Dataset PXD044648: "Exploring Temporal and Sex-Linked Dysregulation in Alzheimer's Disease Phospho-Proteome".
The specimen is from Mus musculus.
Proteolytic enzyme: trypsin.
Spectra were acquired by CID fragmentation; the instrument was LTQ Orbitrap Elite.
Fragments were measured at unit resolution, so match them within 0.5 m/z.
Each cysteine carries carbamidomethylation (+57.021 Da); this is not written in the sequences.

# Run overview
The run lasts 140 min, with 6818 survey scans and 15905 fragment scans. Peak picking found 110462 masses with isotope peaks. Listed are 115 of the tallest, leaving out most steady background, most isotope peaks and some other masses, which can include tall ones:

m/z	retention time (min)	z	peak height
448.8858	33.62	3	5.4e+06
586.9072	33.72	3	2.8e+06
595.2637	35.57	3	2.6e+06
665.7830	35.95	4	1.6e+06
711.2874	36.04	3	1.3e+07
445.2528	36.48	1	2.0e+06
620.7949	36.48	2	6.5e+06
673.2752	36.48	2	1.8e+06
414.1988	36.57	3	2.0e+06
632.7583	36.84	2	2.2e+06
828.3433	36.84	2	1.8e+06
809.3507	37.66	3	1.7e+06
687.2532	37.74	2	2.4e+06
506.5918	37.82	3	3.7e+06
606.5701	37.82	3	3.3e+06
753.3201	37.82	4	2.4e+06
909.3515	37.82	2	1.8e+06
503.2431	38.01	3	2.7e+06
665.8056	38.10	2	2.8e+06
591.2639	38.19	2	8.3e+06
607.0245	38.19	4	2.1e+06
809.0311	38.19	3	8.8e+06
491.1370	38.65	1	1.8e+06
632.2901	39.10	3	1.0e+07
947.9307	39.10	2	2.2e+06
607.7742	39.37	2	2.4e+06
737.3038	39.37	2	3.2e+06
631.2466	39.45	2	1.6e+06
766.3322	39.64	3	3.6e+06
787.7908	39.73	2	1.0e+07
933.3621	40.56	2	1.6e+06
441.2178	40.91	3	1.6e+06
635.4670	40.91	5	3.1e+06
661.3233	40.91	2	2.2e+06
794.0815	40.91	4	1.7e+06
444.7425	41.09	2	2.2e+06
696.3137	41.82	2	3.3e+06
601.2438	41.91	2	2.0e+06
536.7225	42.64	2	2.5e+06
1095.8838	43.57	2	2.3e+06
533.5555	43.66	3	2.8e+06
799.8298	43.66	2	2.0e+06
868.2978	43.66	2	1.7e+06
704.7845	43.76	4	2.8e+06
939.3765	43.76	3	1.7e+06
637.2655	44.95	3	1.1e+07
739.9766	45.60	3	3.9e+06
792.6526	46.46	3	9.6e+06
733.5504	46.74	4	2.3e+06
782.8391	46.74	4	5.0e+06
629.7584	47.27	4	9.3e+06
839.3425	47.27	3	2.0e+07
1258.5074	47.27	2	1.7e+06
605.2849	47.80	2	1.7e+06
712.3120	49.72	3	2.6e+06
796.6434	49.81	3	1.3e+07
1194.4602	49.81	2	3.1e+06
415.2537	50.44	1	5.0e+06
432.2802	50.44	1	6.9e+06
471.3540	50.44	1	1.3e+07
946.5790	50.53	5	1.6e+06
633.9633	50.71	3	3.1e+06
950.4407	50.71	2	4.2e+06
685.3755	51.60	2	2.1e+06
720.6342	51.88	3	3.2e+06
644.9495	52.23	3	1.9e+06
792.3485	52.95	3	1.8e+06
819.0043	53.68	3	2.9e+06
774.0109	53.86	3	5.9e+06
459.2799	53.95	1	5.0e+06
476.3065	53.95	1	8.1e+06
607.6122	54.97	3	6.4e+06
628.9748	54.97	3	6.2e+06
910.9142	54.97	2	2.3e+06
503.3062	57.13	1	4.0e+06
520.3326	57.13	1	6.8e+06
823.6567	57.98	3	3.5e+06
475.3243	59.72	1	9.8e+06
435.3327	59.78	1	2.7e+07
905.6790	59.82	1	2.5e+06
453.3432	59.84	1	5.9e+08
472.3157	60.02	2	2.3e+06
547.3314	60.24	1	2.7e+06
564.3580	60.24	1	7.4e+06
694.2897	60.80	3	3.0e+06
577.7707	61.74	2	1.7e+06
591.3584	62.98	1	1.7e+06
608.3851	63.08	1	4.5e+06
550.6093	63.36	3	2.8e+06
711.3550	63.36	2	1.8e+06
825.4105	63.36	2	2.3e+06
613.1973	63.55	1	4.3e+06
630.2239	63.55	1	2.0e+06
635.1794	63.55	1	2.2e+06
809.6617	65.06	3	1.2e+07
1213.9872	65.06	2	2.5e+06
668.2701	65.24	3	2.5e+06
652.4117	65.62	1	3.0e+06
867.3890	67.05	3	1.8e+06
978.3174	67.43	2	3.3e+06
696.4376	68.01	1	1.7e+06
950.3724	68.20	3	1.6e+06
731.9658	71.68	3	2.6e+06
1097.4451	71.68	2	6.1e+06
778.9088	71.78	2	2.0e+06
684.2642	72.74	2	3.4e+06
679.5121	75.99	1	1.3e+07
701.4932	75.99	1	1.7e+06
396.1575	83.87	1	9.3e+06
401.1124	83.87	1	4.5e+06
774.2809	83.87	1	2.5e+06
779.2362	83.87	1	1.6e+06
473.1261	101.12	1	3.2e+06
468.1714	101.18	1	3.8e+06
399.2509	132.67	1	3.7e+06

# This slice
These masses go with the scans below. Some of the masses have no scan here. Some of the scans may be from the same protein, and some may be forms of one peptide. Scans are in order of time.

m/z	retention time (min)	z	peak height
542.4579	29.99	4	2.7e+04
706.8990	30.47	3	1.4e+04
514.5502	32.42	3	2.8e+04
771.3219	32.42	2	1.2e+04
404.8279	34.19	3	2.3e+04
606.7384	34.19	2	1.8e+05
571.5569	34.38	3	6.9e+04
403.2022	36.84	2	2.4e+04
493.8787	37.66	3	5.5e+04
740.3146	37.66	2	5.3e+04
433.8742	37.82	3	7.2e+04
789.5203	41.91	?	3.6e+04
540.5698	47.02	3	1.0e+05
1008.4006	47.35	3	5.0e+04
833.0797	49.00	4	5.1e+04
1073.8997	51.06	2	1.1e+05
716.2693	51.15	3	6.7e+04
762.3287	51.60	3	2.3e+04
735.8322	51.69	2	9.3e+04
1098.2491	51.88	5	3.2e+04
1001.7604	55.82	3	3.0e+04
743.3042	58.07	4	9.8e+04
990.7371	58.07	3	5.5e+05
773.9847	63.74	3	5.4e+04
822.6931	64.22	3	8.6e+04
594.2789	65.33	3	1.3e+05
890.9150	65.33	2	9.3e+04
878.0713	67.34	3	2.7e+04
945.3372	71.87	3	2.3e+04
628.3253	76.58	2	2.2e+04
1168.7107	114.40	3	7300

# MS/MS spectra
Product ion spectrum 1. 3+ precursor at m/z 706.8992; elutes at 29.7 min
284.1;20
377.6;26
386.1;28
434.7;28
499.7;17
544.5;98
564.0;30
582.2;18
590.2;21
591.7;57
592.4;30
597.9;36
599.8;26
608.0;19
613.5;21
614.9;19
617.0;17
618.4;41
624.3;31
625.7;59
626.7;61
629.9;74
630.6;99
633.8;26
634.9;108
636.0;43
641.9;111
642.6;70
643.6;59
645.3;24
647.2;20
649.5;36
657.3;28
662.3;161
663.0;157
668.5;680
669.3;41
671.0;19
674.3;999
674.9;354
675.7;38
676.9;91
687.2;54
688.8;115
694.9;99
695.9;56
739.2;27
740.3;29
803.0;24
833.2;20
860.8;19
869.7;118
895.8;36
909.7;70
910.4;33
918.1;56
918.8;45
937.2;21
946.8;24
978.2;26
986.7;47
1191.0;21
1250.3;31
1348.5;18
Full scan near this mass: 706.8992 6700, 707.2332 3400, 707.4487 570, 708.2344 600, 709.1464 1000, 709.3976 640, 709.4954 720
Labelled peaks: y6²⁺ at 386.1, y9²⁺ at 591.7, y10²⁺ at 649.5, y15³⁺ at 630.6, y16³⁺ at 668.5, b8 at 937.2, b12²⁺ at 739.2, b16²⁺ at 986.7, y15-H3PO4²⁺ at 895.8, b11-H3PO4 at 1250.3, b15-H3PO4²⁺ at 869.7, y16-H2O³⁺ or y16-NH3³⁺ at 663.0, parent-H3PO4³⁺ at 674.3
Proposed sequence: DDSHS[+79.9663]AEDS[+79.9663]EDEKDDHK
ID confidence: 60%
Close rivals: DDS[+79.9663]HSAEDS[+79.9663]EDEKDDHK (40%)
Source protein: Nuclear ubiquitous casein and cyclin-dependent kinase substrate 1 (Nucks1, Q80XU3)

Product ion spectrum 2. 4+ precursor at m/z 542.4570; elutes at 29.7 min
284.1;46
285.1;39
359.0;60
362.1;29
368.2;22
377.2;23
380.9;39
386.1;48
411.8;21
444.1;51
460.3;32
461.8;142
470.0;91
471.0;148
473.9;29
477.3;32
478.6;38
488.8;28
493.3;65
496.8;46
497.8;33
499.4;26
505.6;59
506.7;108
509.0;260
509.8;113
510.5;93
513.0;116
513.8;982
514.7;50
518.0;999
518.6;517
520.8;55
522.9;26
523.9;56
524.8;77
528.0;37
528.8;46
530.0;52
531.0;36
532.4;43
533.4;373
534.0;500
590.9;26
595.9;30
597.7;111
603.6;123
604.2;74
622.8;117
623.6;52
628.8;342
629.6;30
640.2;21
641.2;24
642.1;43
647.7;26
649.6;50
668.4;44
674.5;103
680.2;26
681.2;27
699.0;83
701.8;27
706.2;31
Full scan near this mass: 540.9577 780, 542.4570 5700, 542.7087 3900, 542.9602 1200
Labelled peaks: y2 at 284.1, y15³⁺ at 603.6, b9²⁺ at 533.4, b12²⁺ at 699.0, b16³⁺ at 628.8, parent-H3PO4⁴⁺ at 518.0
Proposed sequence: KDDSHS[+79.9663]AEDSEDEKDDHK
ID confidence: 40%
Close rivals: KDDS[+79.9663]HSAEDSEDEKDDHK (35%); KDDSHSAEDS[+79.9663]EDEKDDHK (20%)
Source protein: Nuclear ubiquitous casein and cyclin-dependent kinase substrate 1 (Nucks1, Q80XU3)

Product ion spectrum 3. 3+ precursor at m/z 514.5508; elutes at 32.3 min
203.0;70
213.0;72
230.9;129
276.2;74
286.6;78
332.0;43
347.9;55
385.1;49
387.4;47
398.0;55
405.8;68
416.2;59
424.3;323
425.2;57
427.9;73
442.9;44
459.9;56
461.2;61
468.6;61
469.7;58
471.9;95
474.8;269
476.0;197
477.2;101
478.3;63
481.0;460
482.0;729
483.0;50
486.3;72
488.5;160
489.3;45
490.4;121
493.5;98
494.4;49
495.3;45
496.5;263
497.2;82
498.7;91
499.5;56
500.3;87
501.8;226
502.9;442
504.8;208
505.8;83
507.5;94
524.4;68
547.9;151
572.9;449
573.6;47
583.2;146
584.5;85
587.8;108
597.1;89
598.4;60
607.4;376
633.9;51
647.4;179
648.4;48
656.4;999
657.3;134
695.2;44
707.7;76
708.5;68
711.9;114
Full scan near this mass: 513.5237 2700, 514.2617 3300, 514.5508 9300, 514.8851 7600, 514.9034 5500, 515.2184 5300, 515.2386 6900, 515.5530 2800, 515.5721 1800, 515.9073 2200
Labelled peaks: y2 at 276.2, y7²⁺ at 424.3, y9²⁺ at 524.4, y10²⁺ at 572.9, y11²⁺ at 656.4, y12³⁺ at 481.0, b2 at 230.9, b3 at 398.0, b6 at 695.2, b11²⁺ at 633.9, y11-H3PO4²⁺ at 607.4, parent-H3PO4³⁺ at 482.0
Proposed sequence: TES[+79.9663]PAEGKEQEEK
ID confidence: 99%
Source protein: Matrin-3 (Matr3, Q8K310)

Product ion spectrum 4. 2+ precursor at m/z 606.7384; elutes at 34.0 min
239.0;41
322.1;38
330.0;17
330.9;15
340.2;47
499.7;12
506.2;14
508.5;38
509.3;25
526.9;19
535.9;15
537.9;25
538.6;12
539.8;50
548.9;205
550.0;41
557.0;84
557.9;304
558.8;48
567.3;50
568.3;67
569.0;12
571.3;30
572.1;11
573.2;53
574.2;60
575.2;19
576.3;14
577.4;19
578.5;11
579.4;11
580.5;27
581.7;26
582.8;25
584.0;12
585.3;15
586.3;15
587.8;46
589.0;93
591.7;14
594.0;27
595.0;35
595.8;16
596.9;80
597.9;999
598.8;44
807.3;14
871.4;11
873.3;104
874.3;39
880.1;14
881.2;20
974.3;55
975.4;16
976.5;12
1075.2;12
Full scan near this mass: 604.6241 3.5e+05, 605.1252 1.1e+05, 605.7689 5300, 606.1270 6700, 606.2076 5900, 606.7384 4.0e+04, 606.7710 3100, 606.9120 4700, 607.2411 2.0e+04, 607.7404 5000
Labelled peaks: y4 at 574.2, y7 at 873.3, y8 at 974.3, b2 at 239.0, b3 at 340.2, b5 at 568.3, b3-H2O at 322.1, parent-H3PO4²⁺ at 557.9, parent-H2O²⁺ at 597.9, y4 13C at 575.2, y7 13C at 874.3, y8 13C at 975.4
Proposed sequence: GT[+79.9663]TDLAGY[+79.9663]VR
ID confidence: 90%
Close rivals: GTT[+79.9663]DLAGY[+79.9663]VR (5%)
Source protein: Gag protein (gag, Q7M6U4)

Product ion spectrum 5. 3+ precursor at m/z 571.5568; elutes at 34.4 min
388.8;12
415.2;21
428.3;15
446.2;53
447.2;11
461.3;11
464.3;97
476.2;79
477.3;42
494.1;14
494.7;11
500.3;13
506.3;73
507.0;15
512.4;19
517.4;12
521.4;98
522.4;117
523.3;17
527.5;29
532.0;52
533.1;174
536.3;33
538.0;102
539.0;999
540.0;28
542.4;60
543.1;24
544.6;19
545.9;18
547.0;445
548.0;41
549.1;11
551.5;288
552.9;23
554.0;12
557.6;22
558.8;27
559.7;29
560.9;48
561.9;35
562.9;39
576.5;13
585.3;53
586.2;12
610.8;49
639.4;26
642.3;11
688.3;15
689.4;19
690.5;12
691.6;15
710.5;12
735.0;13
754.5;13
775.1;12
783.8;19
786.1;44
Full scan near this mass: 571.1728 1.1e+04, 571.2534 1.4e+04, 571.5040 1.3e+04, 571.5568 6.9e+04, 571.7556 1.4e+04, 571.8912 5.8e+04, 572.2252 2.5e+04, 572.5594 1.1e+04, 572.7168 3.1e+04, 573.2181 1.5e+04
Labelled peaks: y4 at 446.2, y8²⁺ at 464.3, b6 at 786.1, y8-H3PO4²⁺ at 415.2, b4-H3PO4 at 476.2, b10-H3PO4²⁺ at 585.3, y10-H3PO4²⁺ or y9²⁺ at 521.4, parent-H3PO4³⁺ at 539.0, y4 13C at 447.2
Proposed sequence: RSYS[+79.9663]PDGKES[+79.9663]PSDK
ID confidence: 55%
Close rivals: RS[+79.9663]YSPDGKES[+79.9663]PSDK (35%)
Source protein: Matrin-3 (Matr3, Q8K310)

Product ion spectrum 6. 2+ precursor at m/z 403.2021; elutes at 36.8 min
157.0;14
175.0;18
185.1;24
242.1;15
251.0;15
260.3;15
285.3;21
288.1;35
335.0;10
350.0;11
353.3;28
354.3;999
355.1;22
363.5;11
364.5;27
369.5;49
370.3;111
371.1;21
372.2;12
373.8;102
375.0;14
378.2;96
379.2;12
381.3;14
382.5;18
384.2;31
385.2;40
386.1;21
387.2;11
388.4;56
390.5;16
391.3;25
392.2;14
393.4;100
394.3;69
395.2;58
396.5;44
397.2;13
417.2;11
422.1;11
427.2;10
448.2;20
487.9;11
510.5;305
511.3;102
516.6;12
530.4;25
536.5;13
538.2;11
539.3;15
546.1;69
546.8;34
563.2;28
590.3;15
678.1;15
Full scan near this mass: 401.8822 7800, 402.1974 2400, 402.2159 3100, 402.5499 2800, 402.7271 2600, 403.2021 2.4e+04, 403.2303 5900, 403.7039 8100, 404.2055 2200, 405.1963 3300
Labelled peaks: none made
Proposed sequence: unidentified

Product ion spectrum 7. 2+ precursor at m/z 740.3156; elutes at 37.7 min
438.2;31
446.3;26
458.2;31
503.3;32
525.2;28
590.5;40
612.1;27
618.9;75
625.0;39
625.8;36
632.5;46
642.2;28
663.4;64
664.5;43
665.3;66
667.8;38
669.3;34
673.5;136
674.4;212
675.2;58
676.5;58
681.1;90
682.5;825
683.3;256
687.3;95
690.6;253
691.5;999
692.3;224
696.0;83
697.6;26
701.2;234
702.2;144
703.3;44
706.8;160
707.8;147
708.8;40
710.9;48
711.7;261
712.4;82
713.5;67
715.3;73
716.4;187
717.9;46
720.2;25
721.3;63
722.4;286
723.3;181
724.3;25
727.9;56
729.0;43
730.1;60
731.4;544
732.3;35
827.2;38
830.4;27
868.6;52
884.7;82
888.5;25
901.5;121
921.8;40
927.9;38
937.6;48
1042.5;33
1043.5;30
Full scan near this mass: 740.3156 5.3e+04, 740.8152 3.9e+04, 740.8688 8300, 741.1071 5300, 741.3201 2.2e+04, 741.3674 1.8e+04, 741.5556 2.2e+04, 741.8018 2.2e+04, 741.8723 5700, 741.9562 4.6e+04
Labelled peaks: y4 at 446.3, y5 at 503.3, y7 at 701.2, y10 at 1042.5, y13²⁺ at 682.5, b4 at 438.2, b5 at 525.2, b6 at 612.1, b7-H3PO4 at 681.1, parent-H3PO4²⁺ at 691.5, parent-H2O²⁺ at 731.4
Proposed sequence: DQGHSSS[+79.9663]PTGSLAR
ID confidence: 85%
Close rivals: DQGHSS[+79.9663]SPTGSLAR (5%)
Source protein: NHS-like protein 2 (Nhsl2, B1AXH1)

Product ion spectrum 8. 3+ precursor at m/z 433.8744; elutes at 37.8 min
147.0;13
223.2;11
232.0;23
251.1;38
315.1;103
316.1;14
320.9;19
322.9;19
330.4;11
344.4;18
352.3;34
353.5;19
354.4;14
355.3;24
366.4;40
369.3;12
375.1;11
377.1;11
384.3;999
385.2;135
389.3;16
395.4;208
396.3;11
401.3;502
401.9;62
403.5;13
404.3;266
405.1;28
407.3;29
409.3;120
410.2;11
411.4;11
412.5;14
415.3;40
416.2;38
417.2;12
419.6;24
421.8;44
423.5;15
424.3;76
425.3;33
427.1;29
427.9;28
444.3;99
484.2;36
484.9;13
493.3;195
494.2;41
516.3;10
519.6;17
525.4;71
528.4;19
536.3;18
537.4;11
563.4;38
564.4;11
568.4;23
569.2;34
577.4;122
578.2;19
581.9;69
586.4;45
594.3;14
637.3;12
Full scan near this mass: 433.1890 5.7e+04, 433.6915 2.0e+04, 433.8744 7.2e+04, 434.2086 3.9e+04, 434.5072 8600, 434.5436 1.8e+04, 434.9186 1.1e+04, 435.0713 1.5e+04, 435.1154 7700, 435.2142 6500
Labelled peaks: y3 at 315.1, y5 at 569.2, y7²⁺ at 404.3, y9²⁺ at 525.4, y10²⁺ at 581.9, b2 at 251.1, b6²⁺ at 366.4, b10²⁺ at 577.4, y4-H3PO4 at 384.3, y7-H3PO4²⁺ at 355.3, y7-H2O²⁺ at 395.4, b8-H3PO4²⁺ at 444.3, b4 or b8²⁺ at 493.3, parent-H3PO4³⁺ at 401.3, y4-H3PO4 13C at 385.2
Proposed sequence: HLLETHSS[+79.9663]PAK
ID confidence: 70%
Close rivals: HLLETHS[+79.9663]SPAK (30%)
Source protein: Aftiphilin (Aftph, Q80WT5)

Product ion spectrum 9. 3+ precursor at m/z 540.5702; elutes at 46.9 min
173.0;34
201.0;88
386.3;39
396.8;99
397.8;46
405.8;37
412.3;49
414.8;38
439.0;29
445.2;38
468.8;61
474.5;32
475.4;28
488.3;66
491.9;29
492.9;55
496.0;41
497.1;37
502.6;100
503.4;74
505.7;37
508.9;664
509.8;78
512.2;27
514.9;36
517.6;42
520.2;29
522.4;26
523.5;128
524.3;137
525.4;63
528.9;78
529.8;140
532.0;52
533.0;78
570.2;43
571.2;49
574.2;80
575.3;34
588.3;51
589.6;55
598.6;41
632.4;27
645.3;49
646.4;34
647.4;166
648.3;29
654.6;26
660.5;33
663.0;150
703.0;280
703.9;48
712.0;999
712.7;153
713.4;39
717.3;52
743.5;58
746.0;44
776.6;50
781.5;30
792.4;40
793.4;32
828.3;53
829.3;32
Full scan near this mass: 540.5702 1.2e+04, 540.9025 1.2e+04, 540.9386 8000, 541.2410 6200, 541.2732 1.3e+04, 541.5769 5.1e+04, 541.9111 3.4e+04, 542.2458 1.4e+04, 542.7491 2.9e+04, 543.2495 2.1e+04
Labelled peaks: y5 at 445.2, y6 at 574.2, y8 at 792.4, y8²⁺ at 396.8, y10²⁺ at 529.8, b8 at 828.3, b10²⁺ at 523.5, y6 13C at 575.3, b8 13C at 829.3
Proposed sequence: KDSGSSS[+79.9663]VFAESPGGK
ID confidence: 55%
Close rivals: KDSGSS[+79.9663]SVFAESPGGK (30%)
Source protein: SRC kinase signaling inhibitor 1 (Srcin1, Q9QWI6), if the peptide is right

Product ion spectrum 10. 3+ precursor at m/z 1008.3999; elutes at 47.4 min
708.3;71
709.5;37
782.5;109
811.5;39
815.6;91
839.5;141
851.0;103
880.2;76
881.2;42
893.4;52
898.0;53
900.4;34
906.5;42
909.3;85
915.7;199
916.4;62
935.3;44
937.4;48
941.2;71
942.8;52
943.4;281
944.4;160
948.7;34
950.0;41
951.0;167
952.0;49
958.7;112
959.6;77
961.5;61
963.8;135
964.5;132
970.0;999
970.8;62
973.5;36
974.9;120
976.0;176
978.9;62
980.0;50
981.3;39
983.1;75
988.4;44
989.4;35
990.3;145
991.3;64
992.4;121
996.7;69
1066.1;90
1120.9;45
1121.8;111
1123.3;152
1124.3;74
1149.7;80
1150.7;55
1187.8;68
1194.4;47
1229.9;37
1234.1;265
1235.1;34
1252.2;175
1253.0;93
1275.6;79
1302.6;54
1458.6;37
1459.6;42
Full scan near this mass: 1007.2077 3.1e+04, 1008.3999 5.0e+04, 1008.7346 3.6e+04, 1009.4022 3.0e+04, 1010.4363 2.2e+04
Labelled peaks: y9 at 1123.3, y10 at 1194.4, y14²⁺ at 811.5, y22²⁺ at 1275.6, b8 at 900.4, b14²⁺ at 815.6, b15²⁺ at 851.0, b16²⁺ at 915.7, b17²⁺ at 951.0, b19²⁺ at 1066.1, b22²⁺ at 1252.2, b23²⁺ at 1302.6, b18-H2O²⁺ at 992.4, parent-H3PO4³⁺ at 976.0, y9 13C at 1124.3
Proposed sequence: SEEKPETVEEEDRAAEATEDQETS[+79.9663]M[+15.9949]S
ID confidence: 60%
Close rivals: SEEKPETVEEEDRAAEATEDQETSM[+15.9949]S[+79.9663] (25%); SEEKPETVEEEDRAAEATEDQET[+79.9663]SM[+15.9949]S (10%)
Source protein: Caytaxin (Atcay, Q8BHE3)

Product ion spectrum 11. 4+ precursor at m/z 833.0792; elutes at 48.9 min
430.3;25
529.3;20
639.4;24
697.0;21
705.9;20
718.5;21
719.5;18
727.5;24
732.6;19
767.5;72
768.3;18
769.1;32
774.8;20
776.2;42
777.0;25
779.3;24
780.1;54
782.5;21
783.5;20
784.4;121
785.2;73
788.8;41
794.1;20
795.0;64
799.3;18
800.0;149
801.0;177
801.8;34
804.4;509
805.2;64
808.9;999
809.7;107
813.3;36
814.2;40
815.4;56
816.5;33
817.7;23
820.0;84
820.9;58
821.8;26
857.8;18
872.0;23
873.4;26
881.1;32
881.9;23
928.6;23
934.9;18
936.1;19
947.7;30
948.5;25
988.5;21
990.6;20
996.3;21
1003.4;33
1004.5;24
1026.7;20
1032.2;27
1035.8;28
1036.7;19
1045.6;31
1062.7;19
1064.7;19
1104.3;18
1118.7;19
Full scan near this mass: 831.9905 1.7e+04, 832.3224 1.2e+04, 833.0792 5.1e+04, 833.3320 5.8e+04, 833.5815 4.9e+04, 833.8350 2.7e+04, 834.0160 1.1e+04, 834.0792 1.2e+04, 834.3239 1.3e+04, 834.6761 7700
Labelled peaks: y4 at 430.3, y8 at 873.4, y9 at 988.5, b6 at 639.4, b7 at 767.5, b20³⁺ at 820.0, b13-H3PO4²⁺ at 727.5, parent-H3PO4⁴⁺ at 808.9, b7 13C at 768.3
Proposed sequence: HSSDVLKEES[+79.9663]EDDQNHS[+79.9663]DEDNTEVSPVK
ID confidence: 65%
Close rivals: HS[+79.9663]SDVLKEESEDDQNHS[+79.9663]DEDNTEVSPVK (10%); HSS[+79.9663]DVLKEESEDDQNHS[+79.9663]DEDNTEVSPVK (10%)
Source protein: Ras-specific guanine nucleotide-releasing factor 1 (Rasgrf1, P27671)

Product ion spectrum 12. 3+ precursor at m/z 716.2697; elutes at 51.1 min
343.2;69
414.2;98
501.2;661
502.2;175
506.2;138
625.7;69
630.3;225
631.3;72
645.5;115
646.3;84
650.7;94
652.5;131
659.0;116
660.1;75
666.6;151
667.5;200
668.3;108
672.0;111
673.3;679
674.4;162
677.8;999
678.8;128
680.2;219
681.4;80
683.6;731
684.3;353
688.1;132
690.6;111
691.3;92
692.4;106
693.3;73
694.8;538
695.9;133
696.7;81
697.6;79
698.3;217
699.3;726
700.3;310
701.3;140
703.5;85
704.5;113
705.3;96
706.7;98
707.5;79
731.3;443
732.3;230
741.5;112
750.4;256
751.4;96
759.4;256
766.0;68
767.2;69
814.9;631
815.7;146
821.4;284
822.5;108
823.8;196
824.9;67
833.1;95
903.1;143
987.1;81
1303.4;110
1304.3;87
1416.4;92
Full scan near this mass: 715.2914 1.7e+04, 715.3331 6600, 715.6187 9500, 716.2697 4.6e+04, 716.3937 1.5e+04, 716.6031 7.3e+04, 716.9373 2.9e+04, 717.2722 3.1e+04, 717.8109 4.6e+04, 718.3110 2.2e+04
Labelled peaks: y4 at 501.2, y5 at 630.3, y6 at 731.3, y11²⁺ at 690.6, y12²⁺ at 741.5, y13²⁺ at 821.4, y14²⁺ at 903.1, y16²⁺ at 987.1, b4 at 343.2, b5 at 506.2, b7 at 767.2, b11 at 1303.4, b11²⁺ at 652.5, b12 at 1416.4, b13²⁺ at 759.4, y12-H3PO4²⁺ at 692.4, b14-H2O²⁺ at 814.9, parent-H3PO4³⁺ at 683.6, y5 13C at 631.3, y6 13C at 732.3, b11 13C at 1304.3
Proposed sequence: SSPAYCTS[+79.9663]S[+79.9663]SDITEPEQK
ID confidence: 50%
Close rivals: SSPAYCTS[+79.9663]SS[+79.9663]DITEPEQK (25%); SSPAYCTSS[+79.9663]S[+79.9663]DITEPEQK (10%); SSPAYCT[+79.9663]S[+79.9663]SSDITEPEQK (5%)
Source protein: SynGAP alpha2 isoform (Syngap1, A0A2S1B6B8)

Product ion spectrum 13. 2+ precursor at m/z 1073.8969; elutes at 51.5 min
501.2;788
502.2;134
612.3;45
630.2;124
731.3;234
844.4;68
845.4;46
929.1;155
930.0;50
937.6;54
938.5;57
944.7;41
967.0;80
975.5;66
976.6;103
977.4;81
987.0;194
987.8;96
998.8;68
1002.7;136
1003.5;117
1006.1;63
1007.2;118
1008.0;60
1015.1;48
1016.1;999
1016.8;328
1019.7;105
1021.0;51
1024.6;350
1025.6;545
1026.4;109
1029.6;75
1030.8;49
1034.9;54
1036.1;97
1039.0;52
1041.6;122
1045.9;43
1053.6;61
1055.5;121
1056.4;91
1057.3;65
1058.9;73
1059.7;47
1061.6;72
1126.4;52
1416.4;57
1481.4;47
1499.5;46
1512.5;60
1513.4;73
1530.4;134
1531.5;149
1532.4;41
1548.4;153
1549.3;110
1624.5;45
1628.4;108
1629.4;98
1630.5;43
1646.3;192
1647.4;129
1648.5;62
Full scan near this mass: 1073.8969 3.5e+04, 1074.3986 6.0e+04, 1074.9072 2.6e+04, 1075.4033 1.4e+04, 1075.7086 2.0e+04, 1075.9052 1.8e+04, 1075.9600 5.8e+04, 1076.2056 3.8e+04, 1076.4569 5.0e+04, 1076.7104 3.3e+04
Labelled peaks: y4 at 501.2, y5 at 630.2, y6 at 731.3, y7 at 844.4, y9 at 1126.4, y12 at 1481.4, y16²⁺ at 987.0, b12 at 1416.4, b14 at 1646.3, y5-H2O at 612.3, y13-NH3 at 1624.5, b13-H2O at 1499.5, b14-H3PO4 at 1548.4, b14-H2O at 1628.4, parent-H3PO4²⁺ at 1024.6, y4 13C at 502.2, y7 13C at 845.4, b14-H3PO4 13C at 1549.3, b14-H2O 13C at 1629.4, b14 13C at 1647.4
Proposed sequence: SSPAYCT[+79.9663]SSS[+79.9663]DITEPEQK
ID confidence: 30%
Close rivals: SSPAYCTS[+79.9663]SS[+79.9663]DITEPEQK (25%); SSPAYCTSS[+79.9663]S[+79.9663]DITEPEQK (10%); SSPAYCTS[+79.9663]S[+79.9663]SDITEPEQK (10%)
Source protein: SynGAP alpha2 isoform (Syngap1, A0A2S1B6B8), if the peptide is right

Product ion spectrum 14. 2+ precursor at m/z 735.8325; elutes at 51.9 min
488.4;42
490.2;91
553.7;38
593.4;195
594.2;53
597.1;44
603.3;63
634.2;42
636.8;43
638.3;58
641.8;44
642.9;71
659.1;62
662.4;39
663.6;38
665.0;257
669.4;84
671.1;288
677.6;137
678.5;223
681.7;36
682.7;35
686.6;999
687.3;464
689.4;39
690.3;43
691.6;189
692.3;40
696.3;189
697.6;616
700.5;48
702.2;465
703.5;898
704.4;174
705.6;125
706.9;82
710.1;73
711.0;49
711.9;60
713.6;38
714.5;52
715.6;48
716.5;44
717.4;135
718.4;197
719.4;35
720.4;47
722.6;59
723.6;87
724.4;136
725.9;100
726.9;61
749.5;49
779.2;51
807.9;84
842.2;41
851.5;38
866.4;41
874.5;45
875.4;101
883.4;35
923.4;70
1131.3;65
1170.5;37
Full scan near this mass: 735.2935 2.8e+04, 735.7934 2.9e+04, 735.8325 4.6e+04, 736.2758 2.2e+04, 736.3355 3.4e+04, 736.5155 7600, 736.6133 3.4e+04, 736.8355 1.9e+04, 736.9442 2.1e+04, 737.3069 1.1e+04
Labelled peaks: y4 at 490.2, y5 at 603.3, y8 at 874.5, b5 at 597.1, b7-H3PO4 at 669.4, b9-H3PO4 at 883.4, parent-H3PO4²⁺ at 686.6
Proposed sequence: SVS[+79.9663]NEGLTLNNSR
ID confidence: 80%
Close rivals: S[+79.9663]VSNEGLTLNNSR (15%)
Source protein: Calmodulin-regulated spectrin-associated protein 2 (Camsap2, Q8C1B1)

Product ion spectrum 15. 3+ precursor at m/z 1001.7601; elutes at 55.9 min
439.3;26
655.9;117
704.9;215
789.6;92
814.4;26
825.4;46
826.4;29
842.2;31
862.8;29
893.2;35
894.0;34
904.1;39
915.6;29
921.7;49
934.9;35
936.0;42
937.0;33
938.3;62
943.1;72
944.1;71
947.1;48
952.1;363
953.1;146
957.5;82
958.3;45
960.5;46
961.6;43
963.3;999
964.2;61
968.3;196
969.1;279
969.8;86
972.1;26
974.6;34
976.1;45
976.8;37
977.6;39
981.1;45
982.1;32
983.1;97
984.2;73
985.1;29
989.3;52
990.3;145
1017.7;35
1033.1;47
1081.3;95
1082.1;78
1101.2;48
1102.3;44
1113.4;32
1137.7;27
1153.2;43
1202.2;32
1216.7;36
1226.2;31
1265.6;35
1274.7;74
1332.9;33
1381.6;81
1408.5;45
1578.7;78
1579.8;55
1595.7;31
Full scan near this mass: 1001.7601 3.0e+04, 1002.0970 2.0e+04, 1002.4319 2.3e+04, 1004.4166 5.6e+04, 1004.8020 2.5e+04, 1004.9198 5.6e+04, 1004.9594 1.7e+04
Labelled peaks: y7 at 952.1, y11 at 1408.5, y11²⁺ at 704.9, y18²⁺ at 1081.3, y21²⁺ at 1274.7, y23²⁺ at 1381.6, b14 at 1595.7, y11-H3PO4²⁺ at 655.9, y23-H3PO4²⁺ at 1332.9, b4-NH3 at 439.3, b7-NH3 at 825.4, b14-H2O²⁺ at 789.6, b7-NH3 13C at 826.4, y7 13C at 953.1
Proposed sequence: QITIEQEPLGNKEDPEDDS[+79.9663]EDEHQK
ID confidence: 90%
Source protein: Solute carrier family 28 member 3 (Slc28a3, Q9ERH8)

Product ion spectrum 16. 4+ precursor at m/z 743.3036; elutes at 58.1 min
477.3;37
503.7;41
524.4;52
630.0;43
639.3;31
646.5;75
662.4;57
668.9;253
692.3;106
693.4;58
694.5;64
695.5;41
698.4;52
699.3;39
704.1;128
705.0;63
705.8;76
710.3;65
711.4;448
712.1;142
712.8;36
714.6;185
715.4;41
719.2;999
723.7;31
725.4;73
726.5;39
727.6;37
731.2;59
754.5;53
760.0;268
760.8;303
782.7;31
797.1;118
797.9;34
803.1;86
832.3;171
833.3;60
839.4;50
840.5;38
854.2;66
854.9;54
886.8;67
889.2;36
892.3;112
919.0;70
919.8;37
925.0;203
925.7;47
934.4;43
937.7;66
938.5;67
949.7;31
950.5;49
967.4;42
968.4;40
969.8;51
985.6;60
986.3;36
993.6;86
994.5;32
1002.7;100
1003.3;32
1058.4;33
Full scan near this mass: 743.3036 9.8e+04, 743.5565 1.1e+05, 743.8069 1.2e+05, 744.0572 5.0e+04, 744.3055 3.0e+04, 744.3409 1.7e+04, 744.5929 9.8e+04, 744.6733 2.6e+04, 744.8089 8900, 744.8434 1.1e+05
Labelled peaks: y13²⁺ at 704.1, y15²⁺ at 797.1, y18²⁺ at 1002.7, y18³⁺ at 668.9, y19³⁺ at 711.4, y21³⁺ at 803.1, y22³⁺ at 832.3, y24³⁺ at 925.0, b4 at 477.3, b6 at 692.3, b7 at 839.4, b8 at 967.4, y18-H2O²⁺ at 993.6, y24-H3PO4³⁺ at 892.3, parent-H3PO4⁴⁺ at 719.2, b6 13C at 693.4
Proposed sequence: VVDYSQFQES[+79.9663]DDADEDYGRDSGPPAK
ID confidence: 95%
Source protein: Nuclear ubiquitous casein and cyclin-dependent kinase substrate 1 (Nucks1, Q80XU3)

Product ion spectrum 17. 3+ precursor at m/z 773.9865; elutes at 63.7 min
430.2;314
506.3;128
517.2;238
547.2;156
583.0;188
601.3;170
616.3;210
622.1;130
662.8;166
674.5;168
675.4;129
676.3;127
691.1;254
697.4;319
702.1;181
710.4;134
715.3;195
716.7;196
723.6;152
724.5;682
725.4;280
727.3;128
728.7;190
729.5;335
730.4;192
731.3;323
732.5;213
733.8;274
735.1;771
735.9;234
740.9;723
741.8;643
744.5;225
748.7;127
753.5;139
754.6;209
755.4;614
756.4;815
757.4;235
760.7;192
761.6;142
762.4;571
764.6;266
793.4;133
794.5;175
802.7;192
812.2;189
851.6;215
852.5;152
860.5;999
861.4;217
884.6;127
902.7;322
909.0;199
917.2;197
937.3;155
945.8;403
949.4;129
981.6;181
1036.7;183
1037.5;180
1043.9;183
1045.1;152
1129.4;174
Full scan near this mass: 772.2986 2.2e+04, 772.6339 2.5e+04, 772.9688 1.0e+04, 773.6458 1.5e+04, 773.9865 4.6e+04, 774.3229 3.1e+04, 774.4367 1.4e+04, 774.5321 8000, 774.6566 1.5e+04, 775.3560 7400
Labelled peaks: y4 at 430.2, y5 at 517.2, y6 at 616.3, y7 at 731.3, y9 at 949.4, b11²⁺ at 622.1, b13²⁺ at 729.5, b16²⁺ at 902.7, b17²⁺ at 945.8, b19²⁺ at 1043.9, parent-H3PO4³⁺ at 740.9
Proposed sequence: S[+79.9663]NSLDDSTEDVQSMDVSPVSK
ID confidence: 55%
Close rivals: SNS[+79.9663]LDDSTEDVQSMDVSPVSK (25%); SNSLDDS[+79.9663]TEDVQSMDVSPVSK (5%)
Source protein: MAP7 domain-containing protein 2 (Map7d2, A2AG50)

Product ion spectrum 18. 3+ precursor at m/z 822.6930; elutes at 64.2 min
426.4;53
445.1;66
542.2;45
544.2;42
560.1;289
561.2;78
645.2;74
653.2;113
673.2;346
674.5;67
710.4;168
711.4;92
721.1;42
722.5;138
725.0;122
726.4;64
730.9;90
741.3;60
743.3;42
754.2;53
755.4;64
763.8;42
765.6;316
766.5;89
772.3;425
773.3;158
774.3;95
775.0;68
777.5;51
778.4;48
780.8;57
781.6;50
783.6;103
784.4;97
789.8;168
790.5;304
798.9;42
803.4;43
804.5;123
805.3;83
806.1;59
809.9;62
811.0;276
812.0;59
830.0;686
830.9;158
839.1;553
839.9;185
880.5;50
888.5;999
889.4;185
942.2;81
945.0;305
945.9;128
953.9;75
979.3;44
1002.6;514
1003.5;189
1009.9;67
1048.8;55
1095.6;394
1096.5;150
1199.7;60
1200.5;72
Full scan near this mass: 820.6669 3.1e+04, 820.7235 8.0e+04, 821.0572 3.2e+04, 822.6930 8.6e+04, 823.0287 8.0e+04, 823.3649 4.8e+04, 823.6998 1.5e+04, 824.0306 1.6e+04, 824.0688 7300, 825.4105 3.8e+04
Labelled peaks: y6 at 741.3, y11²⁺ at 653.2, y12²⁺ at 710.4, y14²⁺ at 839.1, y15²⁺ at 888.5, y16²⁺ at 945.0, y17²⁺ at 1002.6, y19²⁺ at 1095.6, y19³⁺ at 730.9, y10-H2O at 1200.5, b4-H2O at 445.1, b6-H2O at 673.2, b7-H2O at 772.3, b5-H2O or y15-H3PO4³⁺ at 560.1, b7-H2O 13C at 773.3
Proposed sequence: EFGEDLVEQNSSYVQDS[+79.9663]PSKK
ID confidence: 80%
Close rivals: EFGEDLVEQNSSYVQDSPS[+79.9663]KK (15%)
Source protein: mRNA cap guanine-N(7) methyltransferase (Rnmt, Q9D0L8)

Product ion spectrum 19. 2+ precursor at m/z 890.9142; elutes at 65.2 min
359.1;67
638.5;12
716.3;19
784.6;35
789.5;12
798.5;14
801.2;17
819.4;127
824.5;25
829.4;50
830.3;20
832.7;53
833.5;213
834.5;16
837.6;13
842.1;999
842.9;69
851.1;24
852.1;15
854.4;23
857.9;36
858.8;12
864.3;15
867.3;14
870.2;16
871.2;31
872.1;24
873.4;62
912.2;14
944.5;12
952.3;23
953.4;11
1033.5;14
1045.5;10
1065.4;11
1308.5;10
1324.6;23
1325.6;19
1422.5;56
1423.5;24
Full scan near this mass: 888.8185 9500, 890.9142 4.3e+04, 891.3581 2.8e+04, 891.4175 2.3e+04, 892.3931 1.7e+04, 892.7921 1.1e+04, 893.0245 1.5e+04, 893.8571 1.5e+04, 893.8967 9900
Labelled peaks: y3 at 359.1, y6 at 716.3, y7 at 829.4, y14²⁺ at 833.5, b8 at 952.3, b9 at 1065.4, b12 at 1422.5, y14-H3PO4²⁺ at 784.6, y14-H2O²⁺ at 824.5, b7-H2O at 819.4, b8-H3PO4 at 854.4, b12-H3PO4 at 1324.6, parent-H3PO4²⁺ at 842.1, y7 13C at 830.3, b8 13C at 953.4, b12 13C at 1423.5
Proposed sequence: DALRS[+79.9663]LTDLNQDPSR
ID confidence: 98%
Source protein: Phospholipid phosphatase-related protein type 4 (Plppr4, Q7TME0)

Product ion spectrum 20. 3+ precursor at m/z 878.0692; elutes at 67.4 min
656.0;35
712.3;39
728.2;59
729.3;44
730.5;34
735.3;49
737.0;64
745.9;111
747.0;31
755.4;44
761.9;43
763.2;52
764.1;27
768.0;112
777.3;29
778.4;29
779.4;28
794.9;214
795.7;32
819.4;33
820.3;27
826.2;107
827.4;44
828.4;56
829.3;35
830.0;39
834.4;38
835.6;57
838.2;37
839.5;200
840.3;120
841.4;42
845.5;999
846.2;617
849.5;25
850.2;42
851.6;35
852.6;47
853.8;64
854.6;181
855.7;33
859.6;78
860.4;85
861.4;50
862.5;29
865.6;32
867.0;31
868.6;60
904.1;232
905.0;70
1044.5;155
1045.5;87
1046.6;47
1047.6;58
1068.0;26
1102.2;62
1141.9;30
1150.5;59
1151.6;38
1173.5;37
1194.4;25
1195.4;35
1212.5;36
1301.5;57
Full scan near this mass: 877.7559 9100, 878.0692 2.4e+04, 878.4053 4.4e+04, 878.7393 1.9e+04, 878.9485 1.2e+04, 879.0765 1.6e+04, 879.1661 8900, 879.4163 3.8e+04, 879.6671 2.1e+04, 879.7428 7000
Labelled peaks: y6 at 777.3, y9 at 1044.5, y10 at 1173.5, y16²⁺ at 904.1, b14²⁺ at 794.9, b7-H3PO4 at 728.2, b14-H3PO4²⁺ at 745.9, b7 or y22³⁺ at 826.2, parent-H3PO4³⁺ at 845.5, y9 13C at 1045.5
Proposed sequence: RQSS[+79.9663]TADAPEAQHEPGITITEWK
ID confidence: 50%
Close rivals: RQS[+79.9663]STADAPEAQHEPGITITEWK (40%); RQSST[+79.9663]ADAPEAQHEPGITITEWK (10%)
Source protein: Phosphorylase b kinase regulatory subunit beta (Phkb, Q7TSH2)

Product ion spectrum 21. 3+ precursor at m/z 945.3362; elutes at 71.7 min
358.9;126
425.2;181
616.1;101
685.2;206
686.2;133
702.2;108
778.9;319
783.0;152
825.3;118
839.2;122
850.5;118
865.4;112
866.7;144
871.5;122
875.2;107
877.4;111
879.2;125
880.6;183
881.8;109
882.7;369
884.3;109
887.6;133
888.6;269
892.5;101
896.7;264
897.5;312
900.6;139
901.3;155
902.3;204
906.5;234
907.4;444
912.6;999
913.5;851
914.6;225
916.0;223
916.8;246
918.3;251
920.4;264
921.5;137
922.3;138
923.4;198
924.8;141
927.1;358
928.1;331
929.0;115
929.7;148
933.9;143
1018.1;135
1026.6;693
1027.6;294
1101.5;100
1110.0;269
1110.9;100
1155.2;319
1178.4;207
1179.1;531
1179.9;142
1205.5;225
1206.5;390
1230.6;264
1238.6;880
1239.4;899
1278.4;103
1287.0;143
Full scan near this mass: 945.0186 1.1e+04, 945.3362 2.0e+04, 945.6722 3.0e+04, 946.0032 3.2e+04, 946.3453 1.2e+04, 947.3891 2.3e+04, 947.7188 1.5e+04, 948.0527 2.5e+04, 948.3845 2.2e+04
Labelled peaks: y3 at 425.2, y5 at 702.2, y6 at 865.4, y12²⁺ at 778.9, y14²⁺ at 901.3, y15²⁺ at 929.7, y17²⁺ at 1026.6, y18²⁺ at 1110.0, y20²⁺ at 1238.6, b6 at 616.1, b7 at 783.0, b12 at 1278.4, b21²⁺ at 1205.5, b22²⁺ at 1287.0, b7-H3PO4 or y5-NH3 at 685.2, b9-H3PO4 or b17-H3PO4²⁺ at 879.2, parent-H3PO4³⁺ at 912.6
Proposed sequence: DGGEPCS[+79.9663]PPGPFDGCEDDYNYYSR
ID confidence: 90%
Source protein: Vesicular acetylcholine transporter (Slc18a3, O35304)

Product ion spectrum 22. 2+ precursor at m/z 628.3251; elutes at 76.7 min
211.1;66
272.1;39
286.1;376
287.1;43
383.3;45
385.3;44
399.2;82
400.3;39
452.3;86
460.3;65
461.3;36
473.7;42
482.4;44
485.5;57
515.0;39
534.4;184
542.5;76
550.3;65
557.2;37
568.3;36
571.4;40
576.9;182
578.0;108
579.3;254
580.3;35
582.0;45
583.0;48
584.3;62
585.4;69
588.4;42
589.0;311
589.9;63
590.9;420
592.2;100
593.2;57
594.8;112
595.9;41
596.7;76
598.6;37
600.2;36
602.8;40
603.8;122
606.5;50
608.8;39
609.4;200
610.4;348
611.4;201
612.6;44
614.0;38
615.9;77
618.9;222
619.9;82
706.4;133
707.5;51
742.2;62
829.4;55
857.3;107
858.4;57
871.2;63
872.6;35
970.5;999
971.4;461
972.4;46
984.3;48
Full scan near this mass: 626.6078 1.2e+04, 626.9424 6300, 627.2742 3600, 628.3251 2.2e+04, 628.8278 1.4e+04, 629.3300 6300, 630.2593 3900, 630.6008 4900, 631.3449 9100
Labelled peaks: y2 at 272.1, y3 at 385.3, y7 at 857.3, y8 at 970.5, b3 at 286.1, b4 at 399.2, y8-H3PO4 at 872.6, b2-H2O at 211.1, y5 or b6-H3PO4 at 579.3, y7 13C at 858.4, y8 13C at 971.4
Proposed sequence: LDGLT[+79.9663]PPPLPR
ID confidence: 98%
Source protein: Protein-cysteine N-palmitoyltransferase HHAT (Hhat, Q8BMT9)

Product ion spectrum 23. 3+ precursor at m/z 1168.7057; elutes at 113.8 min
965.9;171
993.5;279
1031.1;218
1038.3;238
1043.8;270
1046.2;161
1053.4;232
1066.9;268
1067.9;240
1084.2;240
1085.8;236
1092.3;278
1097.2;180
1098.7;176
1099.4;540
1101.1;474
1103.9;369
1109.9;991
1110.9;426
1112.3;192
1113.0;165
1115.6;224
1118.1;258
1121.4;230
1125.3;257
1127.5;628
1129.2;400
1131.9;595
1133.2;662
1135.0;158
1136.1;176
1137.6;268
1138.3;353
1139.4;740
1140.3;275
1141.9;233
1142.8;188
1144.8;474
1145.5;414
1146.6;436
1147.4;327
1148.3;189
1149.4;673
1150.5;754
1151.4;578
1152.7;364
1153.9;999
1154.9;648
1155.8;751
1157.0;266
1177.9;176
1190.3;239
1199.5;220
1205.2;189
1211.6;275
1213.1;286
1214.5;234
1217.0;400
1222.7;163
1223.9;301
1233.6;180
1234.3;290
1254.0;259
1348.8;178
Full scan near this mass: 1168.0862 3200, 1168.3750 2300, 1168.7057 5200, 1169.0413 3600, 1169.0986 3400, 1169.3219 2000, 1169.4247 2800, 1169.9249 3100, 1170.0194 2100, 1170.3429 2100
Labelled peaks: y20²⁺ at 1099.4, y22²⁺ at 1199.5, b22²⁺ at 1150.5
Proposed sequence: SVGLKAKPTKPVTEVLRPVVAKYGLDLGSLLVR
ID confidence: 35%
Source protein: Regulator of G-protein signaling 12 (Rgs12, Q8CGE9), if the peptide is right

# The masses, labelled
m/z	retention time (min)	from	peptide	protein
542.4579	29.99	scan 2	KDDSHS[+79.9663]AEDSEDEKDDHK (site uncertain)	Nucks1
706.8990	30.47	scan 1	DDSHS[+79.9663]AEDS[+79.9663]EDEKDDHK (site uncertain)	Nucks1
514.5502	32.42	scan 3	TES[+79.9663]PAEGKEQEEK	Matr3
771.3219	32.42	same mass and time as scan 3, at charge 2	TES[+79.9663]PAEGKEQEEK	Matr3
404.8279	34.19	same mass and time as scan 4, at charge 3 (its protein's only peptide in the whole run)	GT[+79.9663]TDLAGY[+79.9663]VR (site uncertain)	gag (rests on one peptide)
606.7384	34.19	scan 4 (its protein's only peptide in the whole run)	GT[+79.9663]TDLAGY[+79.9663]VR (site uncertain)	gag (rests on one peptide)
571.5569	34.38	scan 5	RSYS[+79.9663]PDGKES[+79.9663]PSDK (site uncertain)	Matr3
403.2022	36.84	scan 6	unlabelled	-
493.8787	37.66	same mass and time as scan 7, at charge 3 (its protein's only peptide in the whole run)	DQGHSSS[+79.9663]PTGSLAR (site uncertain)	Nhsl2 (rests on one peptide)
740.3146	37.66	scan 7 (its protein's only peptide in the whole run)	DQGHSSS[+79.9663]PTGSLAR (site uncertain)	Nhsl2 (rests on one peptide)
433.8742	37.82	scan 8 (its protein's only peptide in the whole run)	HLLETHSS[+79.9663]PAK (site uncertain)	Aftph (rests on one peptide)
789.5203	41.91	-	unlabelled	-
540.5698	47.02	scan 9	KDSGSSS[+79.9663]VFAESPGGK (uncertain)	Srcin1, if the peptide is right
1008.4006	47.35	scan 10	SEEKPETVEEEDRAAEATEDQETS[+79.9663]M[+15.9949]S (site uncertain)	Atcay
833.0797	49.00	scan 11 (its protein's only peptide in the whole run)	HSSDVLKEES[+79.9663]EDDQNHS[+79.9663]DEDNTEVSPVK (site uncertain)	Rasgrf1 (rests on one peptide)
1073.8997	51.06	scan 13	SSPAYCT[+79.9663]SSS[+79.9663]DITEPEQK (only a guess)	Syngap1, if the peptide is right
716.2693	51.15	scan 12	SSPAYCTS[+79.9663]S[+79.9663]SDITEPEQK (site uncertain)	Syngap1
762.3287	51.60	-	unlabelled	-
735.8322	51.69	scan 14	SVS[+79.9663]NEGLTLNNSR (site uncertain)	Camsap2
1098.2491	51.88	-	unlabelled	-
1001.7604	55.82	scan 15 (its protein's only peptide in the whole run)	QITIEQEPLGNKEDPEDDS[+79.9663]EDEHQK	Slc28a3 (rests on one peptide)
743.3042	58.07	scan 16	VVDYSQFQES[+79.9663]DDADEDYGRDSGPPAK	Nucks1
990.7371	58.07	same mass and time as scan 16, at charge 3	VVDYSQFQES[+79.9663]DDADEDYGRDSGPPAK	Nucks1
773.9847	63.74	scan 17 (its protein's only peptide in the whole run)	S[+79.9663]NSLDDSTEDVQSMDVSPVSK (site uncertain)	Map7d2 (rests on one peptide)
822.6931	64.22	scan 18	EFGEDLVEQNSSYVQDS[+79.9663]PSKK (site uncertain)	Rnmt
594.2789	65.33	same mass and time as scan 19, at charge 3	DALRS[+79.9663]LTDLNQDPSR	Plppr4
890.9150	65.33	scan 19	DALRS[+79.9663]LTDLNQDPSR	Plppr4
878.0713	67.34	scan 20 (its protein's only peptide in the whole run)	RQSS[+79.9663]TADAPEAQHEPGITITEWK (site uncertain)	Phkb (rests on one peptide)
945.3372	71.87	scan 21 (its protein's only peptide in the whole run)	DGGEPCS[+79.9663]PPGPFDGCEDDYNYYSR	Slc18a3 (rests on one peptide)
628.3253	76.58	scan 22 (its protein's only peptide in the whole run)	LDGLT[+79.9663]PPPLPR	Hhat (rests on one peptide)
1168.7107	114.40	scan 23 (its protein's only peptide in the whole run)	SVGLKAKPTKPVTEVLRPVVAKYGLDLGSLLVR (only a guess)	Rgs12, if the peptide is right (rests on one peptide)

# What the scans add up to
- Scans 1, 2 and 16: 3 peptides of Nuclear ubiquitous casein and cyclin-dependent kinase substrate 1 (Nucks1, Q80XU3). These scans cover residues 10-35 and 70-87 of its 234 residues.
- Scans 3 and 5: 2 peptides of Matrin-3 (Matr3, Q8K310). These scans cover residues 595-608 and 617-629 of its 846 residues.